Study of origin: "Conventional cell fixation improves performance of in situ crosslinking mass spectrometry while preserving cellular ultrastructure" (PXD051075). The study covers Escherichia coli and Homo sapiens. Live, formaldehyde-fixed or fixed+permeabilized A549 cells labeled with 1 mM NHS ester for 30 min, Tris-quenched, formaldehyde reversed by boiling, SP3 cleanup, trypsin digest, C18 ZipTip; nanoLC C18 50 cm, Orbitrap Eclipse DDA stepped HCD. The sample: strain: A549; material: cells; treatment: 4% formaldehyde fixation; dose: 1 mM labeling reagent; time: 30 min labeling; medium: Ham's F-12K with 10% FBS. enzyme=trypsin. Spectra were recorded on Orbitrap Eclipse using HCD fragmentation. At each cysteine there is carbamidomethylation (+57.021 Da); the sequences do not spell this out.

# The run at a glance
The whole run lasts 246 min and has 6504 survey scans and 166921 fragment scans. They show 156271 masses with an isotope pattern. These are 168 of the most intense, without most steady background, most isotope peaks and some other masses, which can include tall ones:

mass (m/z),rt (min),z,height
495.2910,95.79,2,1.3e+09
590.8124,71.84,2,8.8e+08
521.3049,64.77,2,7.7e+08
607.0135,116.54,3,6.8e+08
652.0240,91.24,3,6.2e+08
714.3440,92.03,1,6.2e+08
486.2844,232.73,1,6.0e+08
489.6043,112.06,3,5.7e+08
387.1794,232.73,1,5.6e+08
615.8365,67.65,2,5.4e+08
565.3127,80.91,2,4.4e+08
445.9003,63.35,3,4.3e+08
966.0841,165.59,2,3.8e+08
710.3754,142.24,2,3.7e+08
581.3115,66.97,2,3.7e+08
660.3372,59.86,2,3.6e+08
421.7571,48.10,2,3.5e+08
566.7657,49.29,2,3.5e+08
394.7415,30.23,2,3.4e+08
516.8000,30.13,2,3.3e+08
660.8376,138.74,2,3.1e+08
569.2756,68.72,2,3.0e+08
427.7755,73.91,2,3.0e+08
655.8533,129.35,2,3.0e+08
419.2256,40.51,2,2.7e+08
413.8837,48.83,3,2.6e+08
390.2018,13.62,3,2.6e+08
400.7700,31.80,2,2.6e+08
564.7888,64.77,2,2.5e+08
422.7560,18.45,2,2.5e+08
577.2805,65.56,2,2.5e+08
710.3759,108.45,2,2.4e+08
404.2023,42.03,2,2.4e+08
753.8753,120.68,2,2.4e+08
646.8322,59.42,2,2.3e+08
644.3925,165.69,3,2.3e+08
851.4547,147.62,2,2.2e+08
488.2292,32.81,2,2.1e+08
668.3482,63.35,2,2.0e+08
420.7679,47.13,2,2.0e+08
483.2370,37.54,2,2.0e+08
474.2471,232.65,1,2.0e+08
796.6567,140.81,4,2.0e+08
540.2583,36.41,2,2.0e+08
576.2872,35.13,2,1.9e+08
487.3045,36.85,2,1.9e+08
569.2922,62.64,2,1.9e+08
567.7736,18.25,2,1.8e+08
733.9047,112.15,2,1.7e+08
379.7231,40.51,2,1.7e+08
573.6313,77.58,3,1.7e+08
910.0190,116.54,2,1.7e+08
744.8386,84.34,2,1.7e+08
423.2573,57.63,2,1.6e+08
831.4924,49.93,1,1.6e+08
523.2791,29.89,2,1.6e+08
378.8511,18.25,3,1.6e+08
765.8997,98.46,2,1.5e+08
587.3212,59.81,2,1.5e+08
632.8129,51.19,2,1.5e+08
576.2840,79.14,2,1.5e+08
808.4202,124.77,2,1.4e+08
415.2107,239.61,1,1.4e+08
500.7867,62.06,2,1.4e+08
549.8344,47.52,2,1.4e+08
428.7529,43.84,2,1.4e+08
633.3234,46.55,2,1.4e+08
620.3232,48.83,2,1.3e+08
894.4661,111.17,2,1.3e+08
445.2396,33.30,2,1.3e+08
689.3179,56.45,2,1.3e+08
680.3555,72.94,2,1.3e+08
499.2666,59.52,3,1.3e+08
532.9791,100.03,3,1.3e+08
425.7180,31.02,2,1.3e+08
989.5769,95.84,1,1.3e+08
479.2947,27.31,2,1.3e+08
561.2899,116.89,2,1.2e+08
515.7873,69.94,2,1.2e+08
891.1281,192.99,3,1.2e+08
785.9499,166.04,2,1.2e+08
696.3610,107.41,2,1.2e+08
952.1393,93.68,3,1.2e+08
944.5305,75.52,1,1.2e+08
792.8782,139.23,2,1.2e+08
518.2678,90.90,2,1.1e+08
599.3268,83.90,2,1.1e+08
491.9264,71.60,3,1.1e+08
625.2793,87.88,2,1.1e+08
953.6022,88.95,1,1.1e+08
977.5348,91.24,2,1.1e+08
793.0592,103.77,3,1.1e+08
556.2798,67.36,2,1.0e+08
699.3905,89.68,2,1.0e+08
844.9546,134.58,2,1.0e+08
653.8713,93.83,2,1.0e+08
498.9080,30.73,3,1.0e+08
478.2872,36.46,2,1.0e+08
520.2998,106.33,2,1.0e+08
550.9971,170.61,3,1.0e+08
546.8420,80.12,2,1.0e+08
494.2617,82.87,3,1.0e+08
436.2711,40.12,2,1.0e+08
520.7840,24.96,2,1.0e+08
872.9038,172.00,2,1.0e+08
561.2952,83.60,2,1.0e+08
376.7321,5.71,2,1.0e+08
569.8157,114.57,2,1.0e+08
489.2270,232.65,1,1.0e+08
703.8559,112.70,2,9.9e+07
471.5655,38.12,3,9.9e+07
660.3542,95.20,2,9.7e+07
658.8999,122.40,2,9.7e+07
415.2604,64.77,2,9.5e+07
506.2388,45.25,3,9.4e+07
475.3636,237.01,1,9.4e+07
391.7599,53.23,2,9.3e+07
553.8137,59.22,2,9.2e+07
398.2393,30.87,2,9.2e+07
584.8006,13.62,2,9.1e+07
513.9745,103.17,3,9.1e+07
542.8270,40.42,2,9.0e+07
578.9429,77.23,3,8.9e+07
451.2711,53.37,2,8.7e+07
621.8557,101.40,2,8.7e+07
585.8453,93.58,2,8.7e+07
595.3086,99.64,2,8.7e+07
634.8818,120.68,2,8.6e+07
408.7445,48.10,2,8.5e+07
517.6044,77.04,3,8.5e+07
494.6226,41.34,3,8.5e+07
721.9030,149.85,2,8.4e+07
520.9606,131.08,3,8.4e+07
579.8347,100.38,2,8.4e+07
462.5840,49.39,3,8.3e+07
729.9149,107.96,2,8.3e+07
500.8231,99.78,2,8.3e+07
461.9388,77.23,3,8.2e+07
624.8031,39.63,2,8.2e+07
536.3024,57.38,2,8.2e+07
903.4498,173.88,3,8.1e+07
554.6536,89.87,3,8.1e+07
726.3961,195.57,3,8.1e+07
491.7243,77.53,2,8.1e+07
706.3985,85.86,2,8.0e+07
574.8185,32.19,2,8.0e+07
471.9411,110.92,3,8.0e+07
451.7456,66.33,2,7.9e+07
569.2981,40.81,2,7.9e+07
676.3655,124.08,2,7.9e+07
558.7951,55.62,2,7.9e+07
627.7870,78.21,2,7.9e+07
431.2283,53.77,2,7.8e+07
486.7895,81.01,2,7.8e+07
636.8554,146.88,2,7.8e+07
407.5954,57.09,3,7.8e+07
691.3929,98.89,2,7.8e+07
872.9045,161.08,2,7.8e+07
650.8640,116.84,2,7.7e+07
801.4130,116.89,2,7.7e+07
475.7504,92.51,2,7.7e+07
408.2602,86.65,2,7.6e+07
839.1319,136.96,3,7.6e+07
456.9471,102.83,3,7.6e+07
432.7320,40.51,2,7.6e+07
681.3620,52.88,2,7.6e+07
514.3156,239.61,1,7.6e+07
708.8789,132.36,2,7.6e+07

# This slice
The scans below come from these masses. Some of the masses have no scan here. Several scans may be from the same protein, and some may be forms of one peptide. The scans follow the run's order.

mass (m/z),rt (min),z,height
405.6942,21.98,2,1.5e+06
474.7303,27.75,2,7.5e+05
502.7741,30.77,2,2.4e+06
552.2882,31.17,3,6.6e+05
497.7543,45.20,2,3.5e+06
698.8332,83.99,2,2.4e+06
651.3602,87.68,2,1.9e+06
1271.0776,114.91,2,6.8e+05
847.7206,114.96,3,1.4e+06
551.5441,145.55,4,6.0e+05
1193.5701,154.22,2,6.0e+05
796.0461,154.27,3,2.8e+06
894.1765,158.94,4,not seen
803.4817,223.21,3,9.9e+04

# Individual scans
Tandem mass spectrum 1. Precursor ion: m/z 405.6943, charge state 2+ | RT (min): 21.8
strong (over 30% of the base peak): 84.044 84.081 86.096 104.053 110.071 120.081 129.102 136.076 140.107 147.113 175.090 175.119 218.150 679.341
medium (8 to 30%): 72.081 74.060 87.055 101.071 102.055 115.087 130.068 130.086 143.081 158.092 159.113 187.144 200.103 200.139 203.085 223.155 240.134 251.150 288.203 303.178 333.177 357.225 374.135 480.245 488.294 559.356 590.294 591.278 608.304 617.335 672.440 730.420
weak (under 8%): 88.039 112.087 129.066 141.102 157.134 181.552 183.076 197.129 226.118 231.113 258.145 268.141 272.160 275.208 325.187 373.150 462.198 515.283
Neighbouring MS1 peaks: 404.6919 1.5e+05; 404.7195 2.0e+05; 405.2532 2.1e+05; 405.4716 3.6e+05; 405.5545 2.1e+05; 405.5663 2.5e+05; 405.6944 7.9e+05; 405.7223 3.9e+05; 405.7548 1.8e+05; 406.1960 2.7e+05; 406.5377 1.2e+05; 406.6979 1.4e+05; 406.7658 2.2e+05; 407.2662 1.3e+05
Proposed peptide: MAQFDAK
P(correct): 0.99
Fragment annotation:
| m/z | ion |
|---|---|
| 147.113 | y1 |
| 218.150 | y2 |
| 333.177 | y3 |
| 480.245 | y4 |
| 608.304 | y5 |
| 679.341 | y6 |
| 203.085 | b2 |
| 129.102 | y1-H2O |
| 130.086 | y1-NH3 |
| 200.139 | y2-H2O |
| 590.294 | y5-H2O |
| 591.278 | y5-NH3 |
| 175.090 | a2 |
| 462.198 | internal-AQFD |
| 84.044 | imm Q-NH3 |
| 84.081 | imm K-NH3 |
| 88.039 | imm D |
| 101.071 | imm Q |
| 104.053 | imm M |
| 120.081 | imm F |

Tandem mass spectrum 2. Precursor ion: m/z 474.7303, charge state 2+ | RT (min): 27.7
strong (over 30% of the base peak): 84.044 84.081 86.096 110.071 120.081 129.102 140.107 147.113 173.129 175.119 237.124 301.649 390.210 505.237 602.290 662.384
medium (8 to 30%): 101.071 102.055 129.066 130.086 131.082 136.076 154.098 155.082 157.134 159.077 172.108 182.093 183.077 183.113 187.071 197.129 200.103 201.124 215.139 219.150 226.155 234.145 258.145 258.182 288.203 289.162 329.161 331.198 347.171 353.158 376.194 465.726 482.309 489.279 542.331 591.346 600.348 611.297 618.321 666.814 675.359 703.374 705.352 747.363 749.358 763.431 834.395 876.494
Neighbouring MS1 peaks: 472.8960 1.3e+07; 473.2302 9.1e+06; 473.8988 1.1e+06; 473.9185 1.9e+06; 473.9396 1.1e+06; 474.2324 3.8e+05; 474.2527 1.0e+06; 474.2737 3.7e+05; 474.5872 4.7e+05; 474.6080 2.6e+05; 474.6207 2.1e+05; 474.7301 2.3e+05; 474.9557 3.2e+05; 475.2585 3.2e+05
Proposed peptide: QAFPN[Deamidated]TNR
P(correct): 0.99
Fragment annotation:
| m/z | ion |
|---|---|
| 175.119 | y1 |
| 289.162 | y2 |
| 390.210 | y3 |
| 505.237 | y4 |
| 602.290 | y5 |
| 301.649 | y5^2 |
| 749.358 | y6 |
| 200.103 | b2 |
| 347.171 | b3 |
| 182.093 | b2-H2O |
| 183.077 | b2-NH3 |
| 329.161 | b3-H2O |
| 101.071 | a1 |
| 172.108 | a2 |
| 465.726 | prec-H2O^2 |
| 84.044 | imm Q-NH3 |
| 120.081 | imm F |

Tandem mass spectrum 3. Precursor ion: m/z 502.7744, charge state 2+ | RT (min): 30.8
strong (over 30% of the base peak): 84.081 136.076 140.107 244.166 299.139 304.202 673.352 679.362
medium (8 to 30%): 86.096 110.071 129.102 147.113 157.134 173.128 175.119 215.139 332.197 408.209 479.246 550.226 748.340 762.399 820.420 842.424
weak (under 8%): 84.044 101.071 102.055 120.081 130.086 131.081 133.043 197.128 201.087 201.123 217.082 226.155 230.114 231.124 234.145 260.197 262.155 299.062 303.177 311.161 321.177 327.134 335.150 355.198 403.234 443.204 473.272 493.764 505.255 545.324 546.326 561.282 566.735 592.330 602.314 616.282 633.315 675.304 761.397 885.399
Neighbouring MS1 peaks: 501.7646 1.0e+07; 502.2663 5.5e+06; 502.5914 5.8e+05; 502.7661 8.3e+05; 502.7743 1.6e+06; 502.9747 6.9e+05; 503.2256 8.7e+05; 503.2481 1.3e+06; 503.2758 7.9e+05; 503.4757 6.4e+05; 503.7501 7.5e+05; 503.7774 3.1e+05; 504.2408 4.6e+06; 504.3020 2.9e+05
Proposed peptide: K[Propionyl]FAETQPK
P(correct): 0.90
Fragment annotation:
| m/z | ion |
|---|---|
| 147.113 | y1 |
| 244.166 | y2 |
| 473.272 | y4 |
| 602.314 | y5 |
| 673.352 | y6 |
| 820.420 | y7 |
| 332.197 | b2 |
| 403.234 | b3 |
| 129.102 | y1-H2O |
| 130.086 | y1-NH3 |
| 226.155 | y2-H2O |
| 355.198 | y3-NH3 |
| 157.134 | a1 |
| 304.202 | a2 |
| 84.044 | imm E-H2O |
| 84.081 | imm K-NH3 |
| 101.071 | imm Q |
| 102.055 | imm E |
| 120.081 | imm F |

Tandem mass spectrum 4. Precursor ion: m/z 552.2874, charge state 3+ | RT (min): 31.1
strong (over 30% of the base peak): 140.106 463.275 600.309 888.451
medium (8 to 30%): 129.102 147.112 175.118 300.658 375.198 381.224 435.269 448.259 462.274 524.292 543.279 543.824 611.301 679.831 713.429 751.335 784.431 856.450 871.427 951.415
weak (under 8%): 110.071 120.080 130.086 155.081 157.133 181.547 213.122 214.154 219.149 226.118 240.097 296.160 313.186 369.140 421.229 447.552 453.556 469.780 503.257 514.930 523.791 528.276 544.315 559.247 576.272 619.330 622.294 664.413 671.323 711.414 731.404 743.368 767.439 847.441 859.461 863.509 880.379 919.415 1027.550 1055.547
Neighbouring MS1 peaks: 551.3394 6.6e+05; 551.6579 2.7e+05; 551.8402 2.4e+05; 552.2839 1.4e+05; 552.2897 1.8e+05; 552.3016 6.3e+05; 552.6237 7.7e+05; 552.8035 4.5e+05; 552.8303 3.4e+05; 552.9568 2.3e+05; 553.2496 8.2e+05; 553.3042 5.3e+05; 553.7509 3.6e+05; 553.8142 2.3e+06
Proposed peptide: GSREEK[Propionyl]QK[Propionyl]PQAER
P(correct): 0.90
Fragment annotation:
| m/z | ion |
|---|---|
| 175.118 | y1 |
| 375.198 | y3 |
| 503.257 | y4 |
| 600.309 | y5 |
| 300.658 | y5^2 |
| 784.431 | y6 |
| 559.247 | b5 |
| 743.368 | b6 |
| 871.427 | b7 |
| 1055.547 | b8 |
| 528.276 | b8^2 |
| 1027.550 | a8 |

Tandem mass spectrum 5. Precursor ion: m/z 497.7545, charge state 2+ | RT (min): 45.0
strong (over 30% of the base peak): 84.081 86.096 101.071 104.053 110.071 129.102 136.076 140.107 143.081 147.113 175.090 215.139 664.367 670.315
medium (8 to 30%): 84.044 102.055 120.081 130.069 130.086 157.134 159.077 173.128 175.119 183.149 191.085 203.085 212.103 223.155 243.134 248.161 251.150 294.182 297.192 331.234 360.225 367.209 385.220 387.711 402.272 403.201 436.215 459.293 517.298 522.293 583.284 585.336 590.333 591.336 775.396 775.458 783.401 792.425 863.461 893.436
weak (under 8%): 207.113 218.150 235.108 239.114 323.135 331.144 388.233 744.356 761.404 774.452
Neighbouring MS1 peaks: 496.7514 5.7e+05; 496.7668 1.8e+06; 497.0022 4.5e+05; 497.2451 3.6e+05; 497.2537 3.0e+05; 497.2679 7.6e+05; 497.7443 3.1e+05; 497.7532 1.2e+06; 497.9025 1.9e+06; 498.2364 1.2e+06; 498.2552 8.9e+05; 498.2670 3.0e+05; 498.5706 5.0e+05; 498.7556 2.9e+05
Relative to scan 1, this peptide measures about 184.12 Da heavier. Recurring here: that scan's b2 and y1. Shifted by that mass: scan 1's y2 to 402.272 (y3 here), y3 to 517.298 (y4 here), y4 to 664.367 (y5 here), y5 to 792.425 (y6 here), y6 to 863.461 (y7 here).
Proposed peptide: MAQFDAK[Propionyl]K
P(correct): 0.90
Fragment annotation:
| m/z | ion |
|---|---|
| 147.113 | y1 |
| 331.234 | y2 |
| 402.272 | y3 |
| 517.298 | y4 |
| 664.367 | y5 |
| 792.425 | y6 |
| 863.461 | y7 |
| 203.085 | b2 |
| 331.144 | b3 |
| 129.102 | y1-H2O |
| 130.086 | y1-NH3 |
| 775.396 | y6-NH3 |
| 387.711 | y6-H2O^2 |
| 175.090 | a2 |
| 84.044 | imm Q-NH3 |
| 84.081 | imm K-NH3 |
| 101.071 | imm Q |
| 104.053 | imm M |
| 120.081 | imm F |

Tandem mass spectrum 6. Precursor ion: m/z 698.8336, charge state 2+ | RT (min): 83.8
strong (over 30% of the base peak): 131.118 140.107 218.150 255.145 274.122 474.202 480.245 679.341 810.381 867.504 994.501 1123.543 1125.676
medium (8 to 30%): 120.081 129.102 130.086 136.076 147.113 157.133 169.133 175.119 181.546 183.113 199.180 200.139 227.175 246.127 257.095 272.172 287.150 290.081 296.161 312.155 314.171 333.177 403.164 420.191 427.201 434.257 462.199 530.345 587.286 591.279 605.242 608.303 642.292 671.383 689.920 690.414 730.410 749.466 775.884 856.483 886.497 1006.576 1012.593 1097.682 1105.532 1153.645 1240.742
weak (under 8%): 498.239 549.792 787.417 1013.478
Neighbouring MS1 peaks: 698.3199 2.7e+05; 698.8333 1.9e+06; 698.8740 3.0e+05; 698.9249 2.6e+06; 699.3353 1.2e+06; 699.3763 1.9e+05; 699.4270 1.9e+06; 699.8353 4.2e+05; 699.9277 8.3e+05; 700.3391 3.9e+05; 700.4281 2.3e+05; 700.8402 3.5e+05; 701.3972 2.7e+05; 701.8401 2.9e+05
Compared with scan 1, this peptide measures about 586.28 Da heavier. Recurring here: that scan's y1, y2, y3, y4, y5 and y6.
Proposed peptide: LCEK[Propionyl]MAQFDAK
P(correct): 0.90
Fragment annotation:
| m/z | ion |
|---|---|
| 147.113 | y1 |
| 218.150 | y2 |
| 333.177 | y3 |
| 480.245 | y4 |
| 608.303 | y5 |
| 679.341 | y6 |
| 810.381 | y7 |
| 994.501 | y8 |
| 1123.543 | y9 |
| 642.292 | y10^2 |
| 274.122 | b2 |
| 403.164 | b3 |
| 587.286 | b4 |
| 129.102 | y1-H2O |
| 130.086 | y1-NH3 |
| 200.139 | y2-H2O |
| 591.279 | y5-NH3 |
| 1105.532 | y9-H2O |
| 246.127 | a2 |
| 290.081 | internal-CE |
| 296.161 | internal-EK[Propionyl]-H2O |
| 314.171 | internal-EK[Propionyl] |
| 462.199 | internal-AQFD |
| 474.202 | internal-CEK[Propionyl] |
| 605.242 | internal-CEK[Propionyl]M |
| 120.081 | imm F |

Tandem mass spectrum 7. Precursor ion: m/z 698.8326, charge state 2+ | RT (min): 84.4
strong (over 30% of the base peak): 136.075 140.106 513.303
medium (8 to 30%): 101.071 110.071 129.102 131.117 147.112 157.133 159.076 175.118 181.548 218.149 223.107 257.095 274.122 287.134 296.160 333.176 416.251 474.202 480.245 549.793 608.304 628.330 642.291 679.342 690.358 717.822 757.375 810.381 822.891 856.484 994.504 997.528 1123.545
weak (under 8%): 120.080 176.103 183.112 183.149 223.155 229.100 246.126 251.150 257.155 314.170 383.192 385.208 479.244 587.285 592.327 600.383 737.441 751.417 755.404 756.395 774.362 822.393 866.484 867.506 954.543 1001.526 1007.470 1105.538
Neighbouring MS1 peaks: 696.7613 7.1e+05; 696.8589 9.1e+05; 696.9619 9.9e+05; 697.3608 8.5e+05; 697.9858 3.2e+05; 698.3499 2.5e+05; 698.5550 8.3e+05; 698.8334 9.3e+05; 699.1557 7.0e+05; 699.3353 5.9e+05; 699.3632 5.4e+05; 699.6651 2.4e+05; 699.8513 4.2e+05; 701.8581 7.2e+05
Same precursor as scan 6. Shared peaks include scan 6's y3, y4, y5, y6, y7, y8, y9 and y10^2.
Proposed peptide: LCEK[Propionyl]MAQFDAK
P(correct): 0.90
Fragment annotation:
| m/z | ion |
|---|---|
| 147.112 | y1 |
| 218.149 | y2 |
| 333.176 | y3 |
| 480.245 | y4 |
| 608.304 | y5 |
| 679.342 | y6 |
| 810.381 | y7 |
| 994.504 | y8 |
| 1123.545 | y9 |
| 642.291 | y10^2 |
| 274.122 | b2 |
| 587.285 | b4 |
| 129.102 | y1-H2O |
| 1105.538 | y9-H2O |
| 246.126 | a2 |
| 474.202 | internal-CEK[Propionyl] |
| 101.071 | imm Q |
| 120.080 | imm F |

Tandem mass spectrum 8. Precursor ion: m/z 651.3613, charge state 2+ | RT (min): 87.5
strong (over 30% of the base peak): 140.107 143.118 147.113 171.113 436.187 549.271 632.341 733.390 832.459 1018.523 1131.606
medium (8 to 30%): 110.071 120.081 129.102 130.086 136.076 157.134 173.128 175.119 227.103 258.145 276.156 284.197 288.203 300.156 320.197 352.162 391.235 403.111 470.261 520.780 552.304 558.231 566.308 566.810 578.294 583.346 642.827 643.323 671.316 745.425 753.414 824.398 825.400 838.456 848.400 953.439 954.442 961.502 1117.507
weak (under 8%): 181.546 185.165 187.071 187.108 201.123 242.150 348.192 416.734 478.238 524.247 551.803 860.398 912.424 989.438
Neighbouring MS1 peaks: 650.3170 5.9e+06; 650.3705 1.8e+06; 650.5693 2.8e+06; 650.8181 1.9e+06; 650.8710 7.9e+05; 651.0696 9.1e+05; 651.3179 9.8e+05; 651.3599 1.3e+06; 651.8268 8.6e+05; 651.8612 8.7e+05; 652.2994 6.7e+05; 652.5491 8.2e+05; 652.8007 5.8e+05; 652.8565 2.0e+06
Proposed peptide: AVLGEVK[Propionyl]LCEK
P(correct): 0.90
Fragment annotation:
| m/z | ion |
|---|---|
| 147.113 | y1 |
| 276.156 | y2 |
| 436.187 | y3 |
| 549.271 | y4 |
| 733.390 | y5 |
| 832.459 | y6 |
| 416.734 | y6^2 |
| 961.502 | y7 |
| 1018.523 | y8 |
| 1131.606 | y9 |
| 566.308 | y9^2 |
| 171.113 | b2 |
| 284.197 | b3 |
| 470.261 | b5 |
| 129.102 | y1-H2O |
| 130.086 | y1-NH3 |
| 258.145 | y2-H2O |
| 143.118 | a2 |
| 187.071 | internal-GE |
| 300.156 | internal-LGE |
| 566.810 | y9^2 13C |

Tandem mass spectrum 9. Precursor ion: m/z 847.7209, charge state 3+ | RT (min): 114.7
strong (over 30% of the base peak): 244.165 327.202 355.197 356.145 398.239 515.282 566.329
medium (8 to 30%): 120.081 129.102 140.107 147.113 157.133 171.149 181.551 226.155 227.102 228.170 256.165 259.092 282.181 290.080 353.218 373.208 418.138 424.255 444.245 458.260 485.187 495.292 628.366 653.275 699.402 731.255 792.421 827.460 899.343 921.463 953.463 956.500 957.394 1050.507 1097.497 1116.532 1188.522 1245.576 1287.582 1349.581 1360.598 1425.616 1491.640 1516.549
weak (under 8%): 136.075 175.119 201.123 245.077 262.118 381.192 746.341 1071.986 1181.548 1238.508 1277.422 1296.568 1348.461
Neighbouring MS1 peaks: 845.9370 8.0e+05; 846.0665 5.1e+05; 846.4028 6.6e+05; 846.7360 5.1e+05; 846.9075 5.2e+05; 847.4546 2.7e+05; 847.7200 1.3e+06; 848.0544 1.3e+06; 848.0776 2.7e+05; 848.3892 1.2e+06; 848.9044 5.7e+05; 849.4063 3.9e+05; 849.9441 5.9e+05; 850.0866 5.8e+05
Proposed peptide: K[Propionyl]AAAPAPEEEMDECEQALAAEPK
P(correct): 0.60
Close rivals: [Propionyl]-KAAAPAPEEEMDECEQALAAEPK (0.25); something else (0.15)
The fragments leave the site open.
Fragment annotation, taking the likeliest candidate:
| m/z | ion |
|---|---|
| 147.113 | y1 |
| 244.165 | y2 |
| 373.208 | y3 |
| 444.245 | y4 |
| 515.282 | y5 |
| 628.366 | y6 |
| 699.402 | y7 |
| 827.460 | y8 |
| 956.500 | y9 |
| 1116.532 | y10 |
| 1245.576 | y11 |
| 1360.598 | y12 |
| 1491.640 | y13 |
| 256.165 | b2 |
| 327.202 | b3 |
| 398.239 | b4 |
| 495.292 | b5 |
| 566.329 | b6 |
| 792.421 | b8 |
| 921.463 | b9 |
| 1050.507 | b10 |
| 1181.548 | b11 |
| 1296.568 | b12 |
| 1425.616 | b13 |
| 957.394 | b17^2 |
| 129.102 | y1-H2O |
| 226.155 | y2-H2O |
| 355.197 | y3-H2O |
| 157.133 | a1 |
| 228.170 | a2 |
| 227.102 | internal-PE |
| 245.077 | internal-DE |
| 259.092 | internal-EE |
| 290.080 | internal-EC |
| 356.145 | internal-PEE |
| 418.138 | internal-CEQ |
| 485.187 | internal-PEEE |
| 653.275 | internal-PAPEEE |
| 731.255 | internal-PEEEMD |

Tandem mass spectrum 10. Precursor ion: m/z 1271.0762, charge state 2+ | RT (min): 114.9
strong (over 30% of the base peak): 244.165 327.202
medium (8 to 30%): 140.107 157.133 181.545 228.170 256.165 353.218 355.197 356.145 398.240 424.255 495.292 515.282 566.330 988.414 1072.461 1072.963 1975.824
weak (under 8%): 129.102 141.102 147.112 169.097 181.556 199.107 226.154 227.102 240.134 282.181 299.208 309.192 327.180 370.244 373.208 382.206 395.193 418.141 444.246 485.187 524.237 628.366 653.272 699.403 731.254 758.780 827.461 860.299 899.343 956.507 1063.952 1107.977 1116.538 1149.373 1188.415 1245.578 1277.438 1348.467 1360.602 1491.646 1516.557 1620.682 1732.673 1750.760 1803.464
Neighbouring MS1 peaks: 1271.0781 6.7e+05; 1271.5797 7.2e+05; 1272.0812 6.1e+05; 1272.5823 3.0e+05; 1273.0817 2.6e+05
Proposed peptide: K[Propionyl]AAAPAPEEEMDECEQALAAEPK
P(correct): 0.90
Fragment annotation:
| m/z | ion |
|---|---|
| 147.112 | y1 |
| 244.165 | y2 |
| 373.208 | y3 |
| 444.246 | y4 |
| 515.282 | y5 |
| 628.366 | y6 |
| 699.403 | y7 |
| 827.461 | y8 |
| 956.507 | y9 |
| 1116.538 | y10 |
| 1245.578 | y11 |
| 1360.602 | y12 |
| 1491.646 | y13 |
| 1620.682 | y14 |
| 1975.824 | y17 |
| 988.414 | y17^2 |
| 1072.461 | y19^2 |
| 1107.977 | y20^2 |
| 256.165 | b2 |
| 327.202 | b3 |
| 398.240 | b4 |
| 495.292 | b5 |
| 566.330 | b6 |
| 129.102 | y1-H2O |
| 226.154 | y2-H2O |
| 355.197 | y3-H2O |
| 1063.952 | y19-NH3^2 |
| 309.192 | b3-H2O |
| 157.133 | a1 |
| 228.170 | a2 |
| 299.208 | a3 |
| 370.244 | a4 |
| 141.102 | internal-AP-CO |
| 169.097 | internal-AP |
| 199.107 | internal-PE-CO |
| 227.102 | internal-PE |
| 240.134 | internal-AAP |
| 356.145 | internal-PEE |
| 395.193 | internal-PAPE |
| 418.141 | internal-CEQ |
| 485.187 | internal-PEEE |
| 524.237 | internal-PAPEE |
| 731.254 | internal-PEEEMD |
| 1072.963 | y19^2 13C |

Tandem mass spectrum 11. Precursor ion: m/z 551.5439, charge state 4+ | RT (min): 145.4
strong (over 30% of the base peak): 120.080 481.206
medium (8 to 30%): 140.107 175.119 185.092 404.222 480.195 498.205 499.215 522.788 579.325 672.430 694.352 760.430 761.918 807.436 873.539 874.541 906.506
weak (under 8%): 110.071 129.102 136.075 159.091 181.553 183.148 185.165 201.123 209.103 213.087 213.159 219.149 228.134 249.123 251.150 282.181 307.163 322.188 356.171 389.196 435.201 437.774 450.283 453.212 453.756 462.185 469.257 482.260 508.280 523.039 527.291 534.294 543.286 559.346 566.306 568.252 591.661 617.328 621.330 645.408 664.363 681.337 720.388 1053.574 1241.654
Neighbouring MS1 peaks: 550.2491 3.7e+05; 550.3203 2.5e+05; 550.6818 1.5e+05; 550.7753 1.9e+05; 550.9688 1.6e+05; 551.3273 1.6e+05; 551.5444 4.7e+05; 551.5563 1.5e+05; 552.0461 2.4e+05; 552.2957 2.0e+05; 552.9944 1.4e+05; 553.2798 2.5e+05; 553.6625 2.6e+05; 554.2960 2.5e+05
Proposed peptide: DPFAHLPK[Propionyl]STFVLDEFKR
P(correct): 0.90
Fragment annotation:
| m/z | ion |
|---|---|
| 175.119 | y1 |
| 450.283 | y3 |
| 579.325 | y4 |
| 694.352 | y5 |
| 807.436 | y6 |
| 404.222 | y6^2 |
| 906.506 | y7 |
| 453.756 | y7^2 |
| 1053.574 | y8 |
| 527.291 | y8^2 |
| 1241.654 | y10 |
| 621.330 | y10^2 |
| 761.918 | y12^2 |
| 508.280 | y12^3 |
| 591.661 | y14^3 |
| 664.363 | y16^3 |
| 522.788 | y17^4 |
| 213.087 | b2 |
| 568.252 | b5 |
| 681.337 | b6 |
| 185.092 | a2 |
| 322.188 | internal-AHL |
| 356.171 | internal-FAH |
| 469.257 | internal-FAHL |
| 566.306 | internal-PFAHL |
| 617.328 | internal-PK[Propionyl]STF |
| 110.071 | imm H |
| 120.080 | imm F |
| 523.039 | y17^4 13C |

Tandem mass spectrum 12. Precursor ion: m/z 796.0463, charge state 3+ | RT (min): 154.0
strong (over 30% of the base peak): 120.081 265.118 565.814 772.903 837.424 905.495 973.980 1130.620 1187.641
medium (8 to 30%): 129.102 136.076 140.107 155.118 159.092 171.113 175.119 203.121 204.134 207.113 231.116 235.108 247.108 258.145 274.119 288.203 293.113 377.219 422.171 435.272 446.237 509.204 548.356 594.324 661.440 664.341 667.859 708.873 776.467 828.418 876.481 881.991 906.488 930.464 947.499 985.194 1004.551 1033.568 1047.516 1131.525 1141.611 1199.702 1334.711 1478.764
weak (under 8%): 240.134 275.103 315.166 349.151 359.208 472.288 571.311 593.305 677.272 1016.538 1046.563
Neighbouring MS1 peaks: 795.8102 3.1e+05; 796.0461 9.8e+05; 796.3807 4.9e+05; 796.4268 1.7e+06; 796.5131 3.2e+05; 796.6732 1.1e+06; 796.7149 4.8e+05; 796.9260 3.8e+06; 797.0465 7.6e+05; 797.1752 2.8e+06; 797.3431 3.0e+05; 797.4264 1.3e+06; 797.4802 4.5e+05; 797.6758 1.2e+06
Proposed peptide: EYFSWEGAFQHVGK[Propionyl]AFNQGK
P(correct): 0.90
Fragment annotation:
| m/z | ion |
|---|---|
| 204.134 | y2 |
| 446.237 | y4 |
| 593.305 | y5 |
| 664.341 | y6 |
| 1004.551 | y9 |
| 1141.611 | y10 |
| 571.311 | y10^2 |
| 708.873 | y12^2 |
| 772.903 | y14^2 |
| 837.424 | y15^2 |
| 930.464 | y16^2 |
| 973.980 | y17^2 |
| 1047.516 | y18^2 |
| 293.113 | b2 |
| 129.102 | y1-H2O |
| 315.166 | y3-NH3 |
| 828.418 | y15-H2O^2 |
| 275.103 | b2-H2O |
| 422.171 | b3-H2O |
| 509.204 | b4-H2O |
| 265.118 | a2 |
| 207.113 | internal-FS-CO |
| 235.108 | internal-FS |
| 274.119 | internal-SW |
| 120.081 | imm F |
| 136.076 | imm Y |
| 159.092 | imm W |

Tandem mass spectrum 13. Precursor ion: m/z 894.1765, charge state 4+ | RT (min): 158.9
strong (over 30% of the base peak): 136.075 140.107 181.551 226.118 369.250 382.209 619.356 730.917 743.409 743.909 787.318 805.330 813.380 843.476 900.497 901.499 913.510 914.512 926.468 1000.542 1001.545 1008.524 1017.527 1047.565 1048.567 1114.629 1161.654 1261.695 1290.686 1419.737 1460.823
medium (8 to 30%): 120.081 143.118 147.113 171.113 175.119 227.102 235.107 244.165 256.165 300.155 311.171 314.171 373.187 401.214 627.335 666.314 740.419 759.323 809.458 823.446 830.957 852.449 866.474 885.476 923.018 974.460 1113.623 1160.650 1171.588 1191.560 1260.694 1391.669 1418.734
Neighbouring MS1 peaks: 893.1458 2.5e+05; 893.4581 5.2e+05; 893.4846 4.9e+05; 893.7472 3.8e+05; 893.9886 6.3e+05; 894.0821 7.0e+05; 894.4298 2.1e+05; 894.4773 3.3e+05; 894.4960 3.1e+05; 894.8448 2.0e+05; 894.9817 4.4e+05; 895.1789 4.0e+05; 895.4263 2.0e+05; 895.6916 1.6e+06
Proposed peptide: AAAPAPEEEMDECEQALAAEPK[Propionyl]AK[Propionyl]DPFAHLPK
P(correct): 0.35
Close rivals: something else (0.65)
Fragment annotation:
| m/z | ion |
|---|---|
| 147.113 | y1 |
| 244.165 | y2 |
| 1460.823 | y12 |
| 730.917 | y12^2 |
| 830.957 | y14^2 |
| 866.474 | y15^2 |
| 923.018 | y16^2 |
| 311.171 | b4 |
| 382.209 | b5 |
| 120.081 | imm F |

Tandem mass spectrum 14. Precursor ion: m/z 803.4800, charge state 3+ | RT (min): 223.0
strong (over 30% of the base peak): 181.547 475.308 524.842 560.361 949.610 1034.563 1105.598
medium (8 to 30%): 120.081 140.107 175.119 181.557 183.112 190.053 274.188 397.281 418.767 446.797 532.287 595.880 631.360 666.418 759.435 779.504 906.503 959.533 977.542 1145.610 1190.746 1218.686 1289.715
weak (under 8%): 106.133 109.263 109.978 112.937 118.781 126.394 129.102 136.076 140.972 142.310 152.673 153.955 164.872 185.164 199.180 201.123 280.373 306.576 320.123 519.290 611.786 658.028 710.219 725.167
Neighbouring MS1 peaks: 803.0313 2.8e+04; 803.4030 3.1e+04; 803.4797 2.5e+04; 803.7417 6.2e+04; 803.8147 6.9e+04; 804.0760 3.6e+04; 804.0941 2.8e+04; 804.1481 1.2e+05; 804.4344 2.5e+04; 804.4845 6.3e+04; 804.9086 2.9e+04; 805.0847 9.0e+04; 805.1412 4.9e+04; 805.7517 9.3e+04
Proposed peptide: LVK[Propionyl]PTAIIGVAAIAGAFTEQILR
P(correct): 0.45
Close rivals: something else (0.55)
Fragment annotation:
| m/z | ion |
|---|---|
| 175.119 | y1 |
| 759.435 | y6 |
| 906.503 | y7 |
| 977.542 | y8 |
| 1034.563 | y9 |
| 1105.598 | y10 |
| 1218.686 | y11 |
| 1289.715 | y12 |
| 397.281 | b3 |
| 666.418 | b6 |
| 779.504 | b7 |
| 446.797 | b8^2 |
| 949.610 | b9 |
| 475.308 | b9^2 |
| 524.842 | b10^2 |
| 560.361 | b11^2 |
| 1190.746 | b12 |
| 595.880 | b12^2 |
| 959.533 | y8-H2O |
| 185.164 | a2 |
| 120.081 | imm F |

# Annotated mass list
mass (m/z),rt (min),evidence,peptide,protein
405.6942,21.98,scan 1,MAQFDAK,EEF1G
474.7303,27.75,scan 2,QAFPN[Deamidated]TNR,EEF1G
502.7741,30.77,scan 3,K[Propionyl]FAETQPK,EEF1G
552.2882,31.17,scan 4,GSREEK[Propionyl]QK[Propionyl]PQAER,EEF1G
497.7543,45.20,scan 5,MAQFDAK[Propionyl]K,EEF1G
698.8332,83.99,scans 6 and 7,LCEK[Propionyl]MAQFDAK,EEF1G
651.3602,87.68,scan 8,AVLGEVK[Propionyl]LCEK,EEF1G
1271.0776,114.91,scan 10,K[Propionyl]AAAPAPEEEMDECEQALAAEPK,EEF1G
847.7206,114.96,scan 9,K[Propionyl]AAAPAPEEEMDECEQALAAEPK (site uncertain),EEF1G
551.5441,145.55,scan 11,DPFAHLPK[Propionyl]STFVLDEFKR,EEF1G
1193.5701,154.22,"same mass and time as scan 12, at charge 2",EYFSWEGAFQHVGK[Propionyl]AFNQGK,EEF1G
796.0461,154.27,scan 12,EYFSWEGAFQHVGK[Propionyl]AFNQGK,EEF1G
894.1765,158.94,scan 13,AAAPAPEEEMDECEQALAAEPK[Propionyl]AK[Propionyl]DPFAHLPK (only a guess),"EEF1G, if the peptide is right"
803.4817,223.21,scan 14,LVK[Propionyl]PTAIIGVAAIAGAFTEQILR (only a guess),"ME3, if the peptide is right"

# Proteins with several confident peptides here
- Scans 1, 2, 3, 4, 5, 6, 7, 8, 9, 10, 11 and 12: 10 peptides of Elongation factor 1-gamma (EEF1G, P26641). These scans cover residues 182-189, 202-227, 236-248, 253-275, 278-295 and 415-434 of its 437 residues. Scan 13 may belong here too.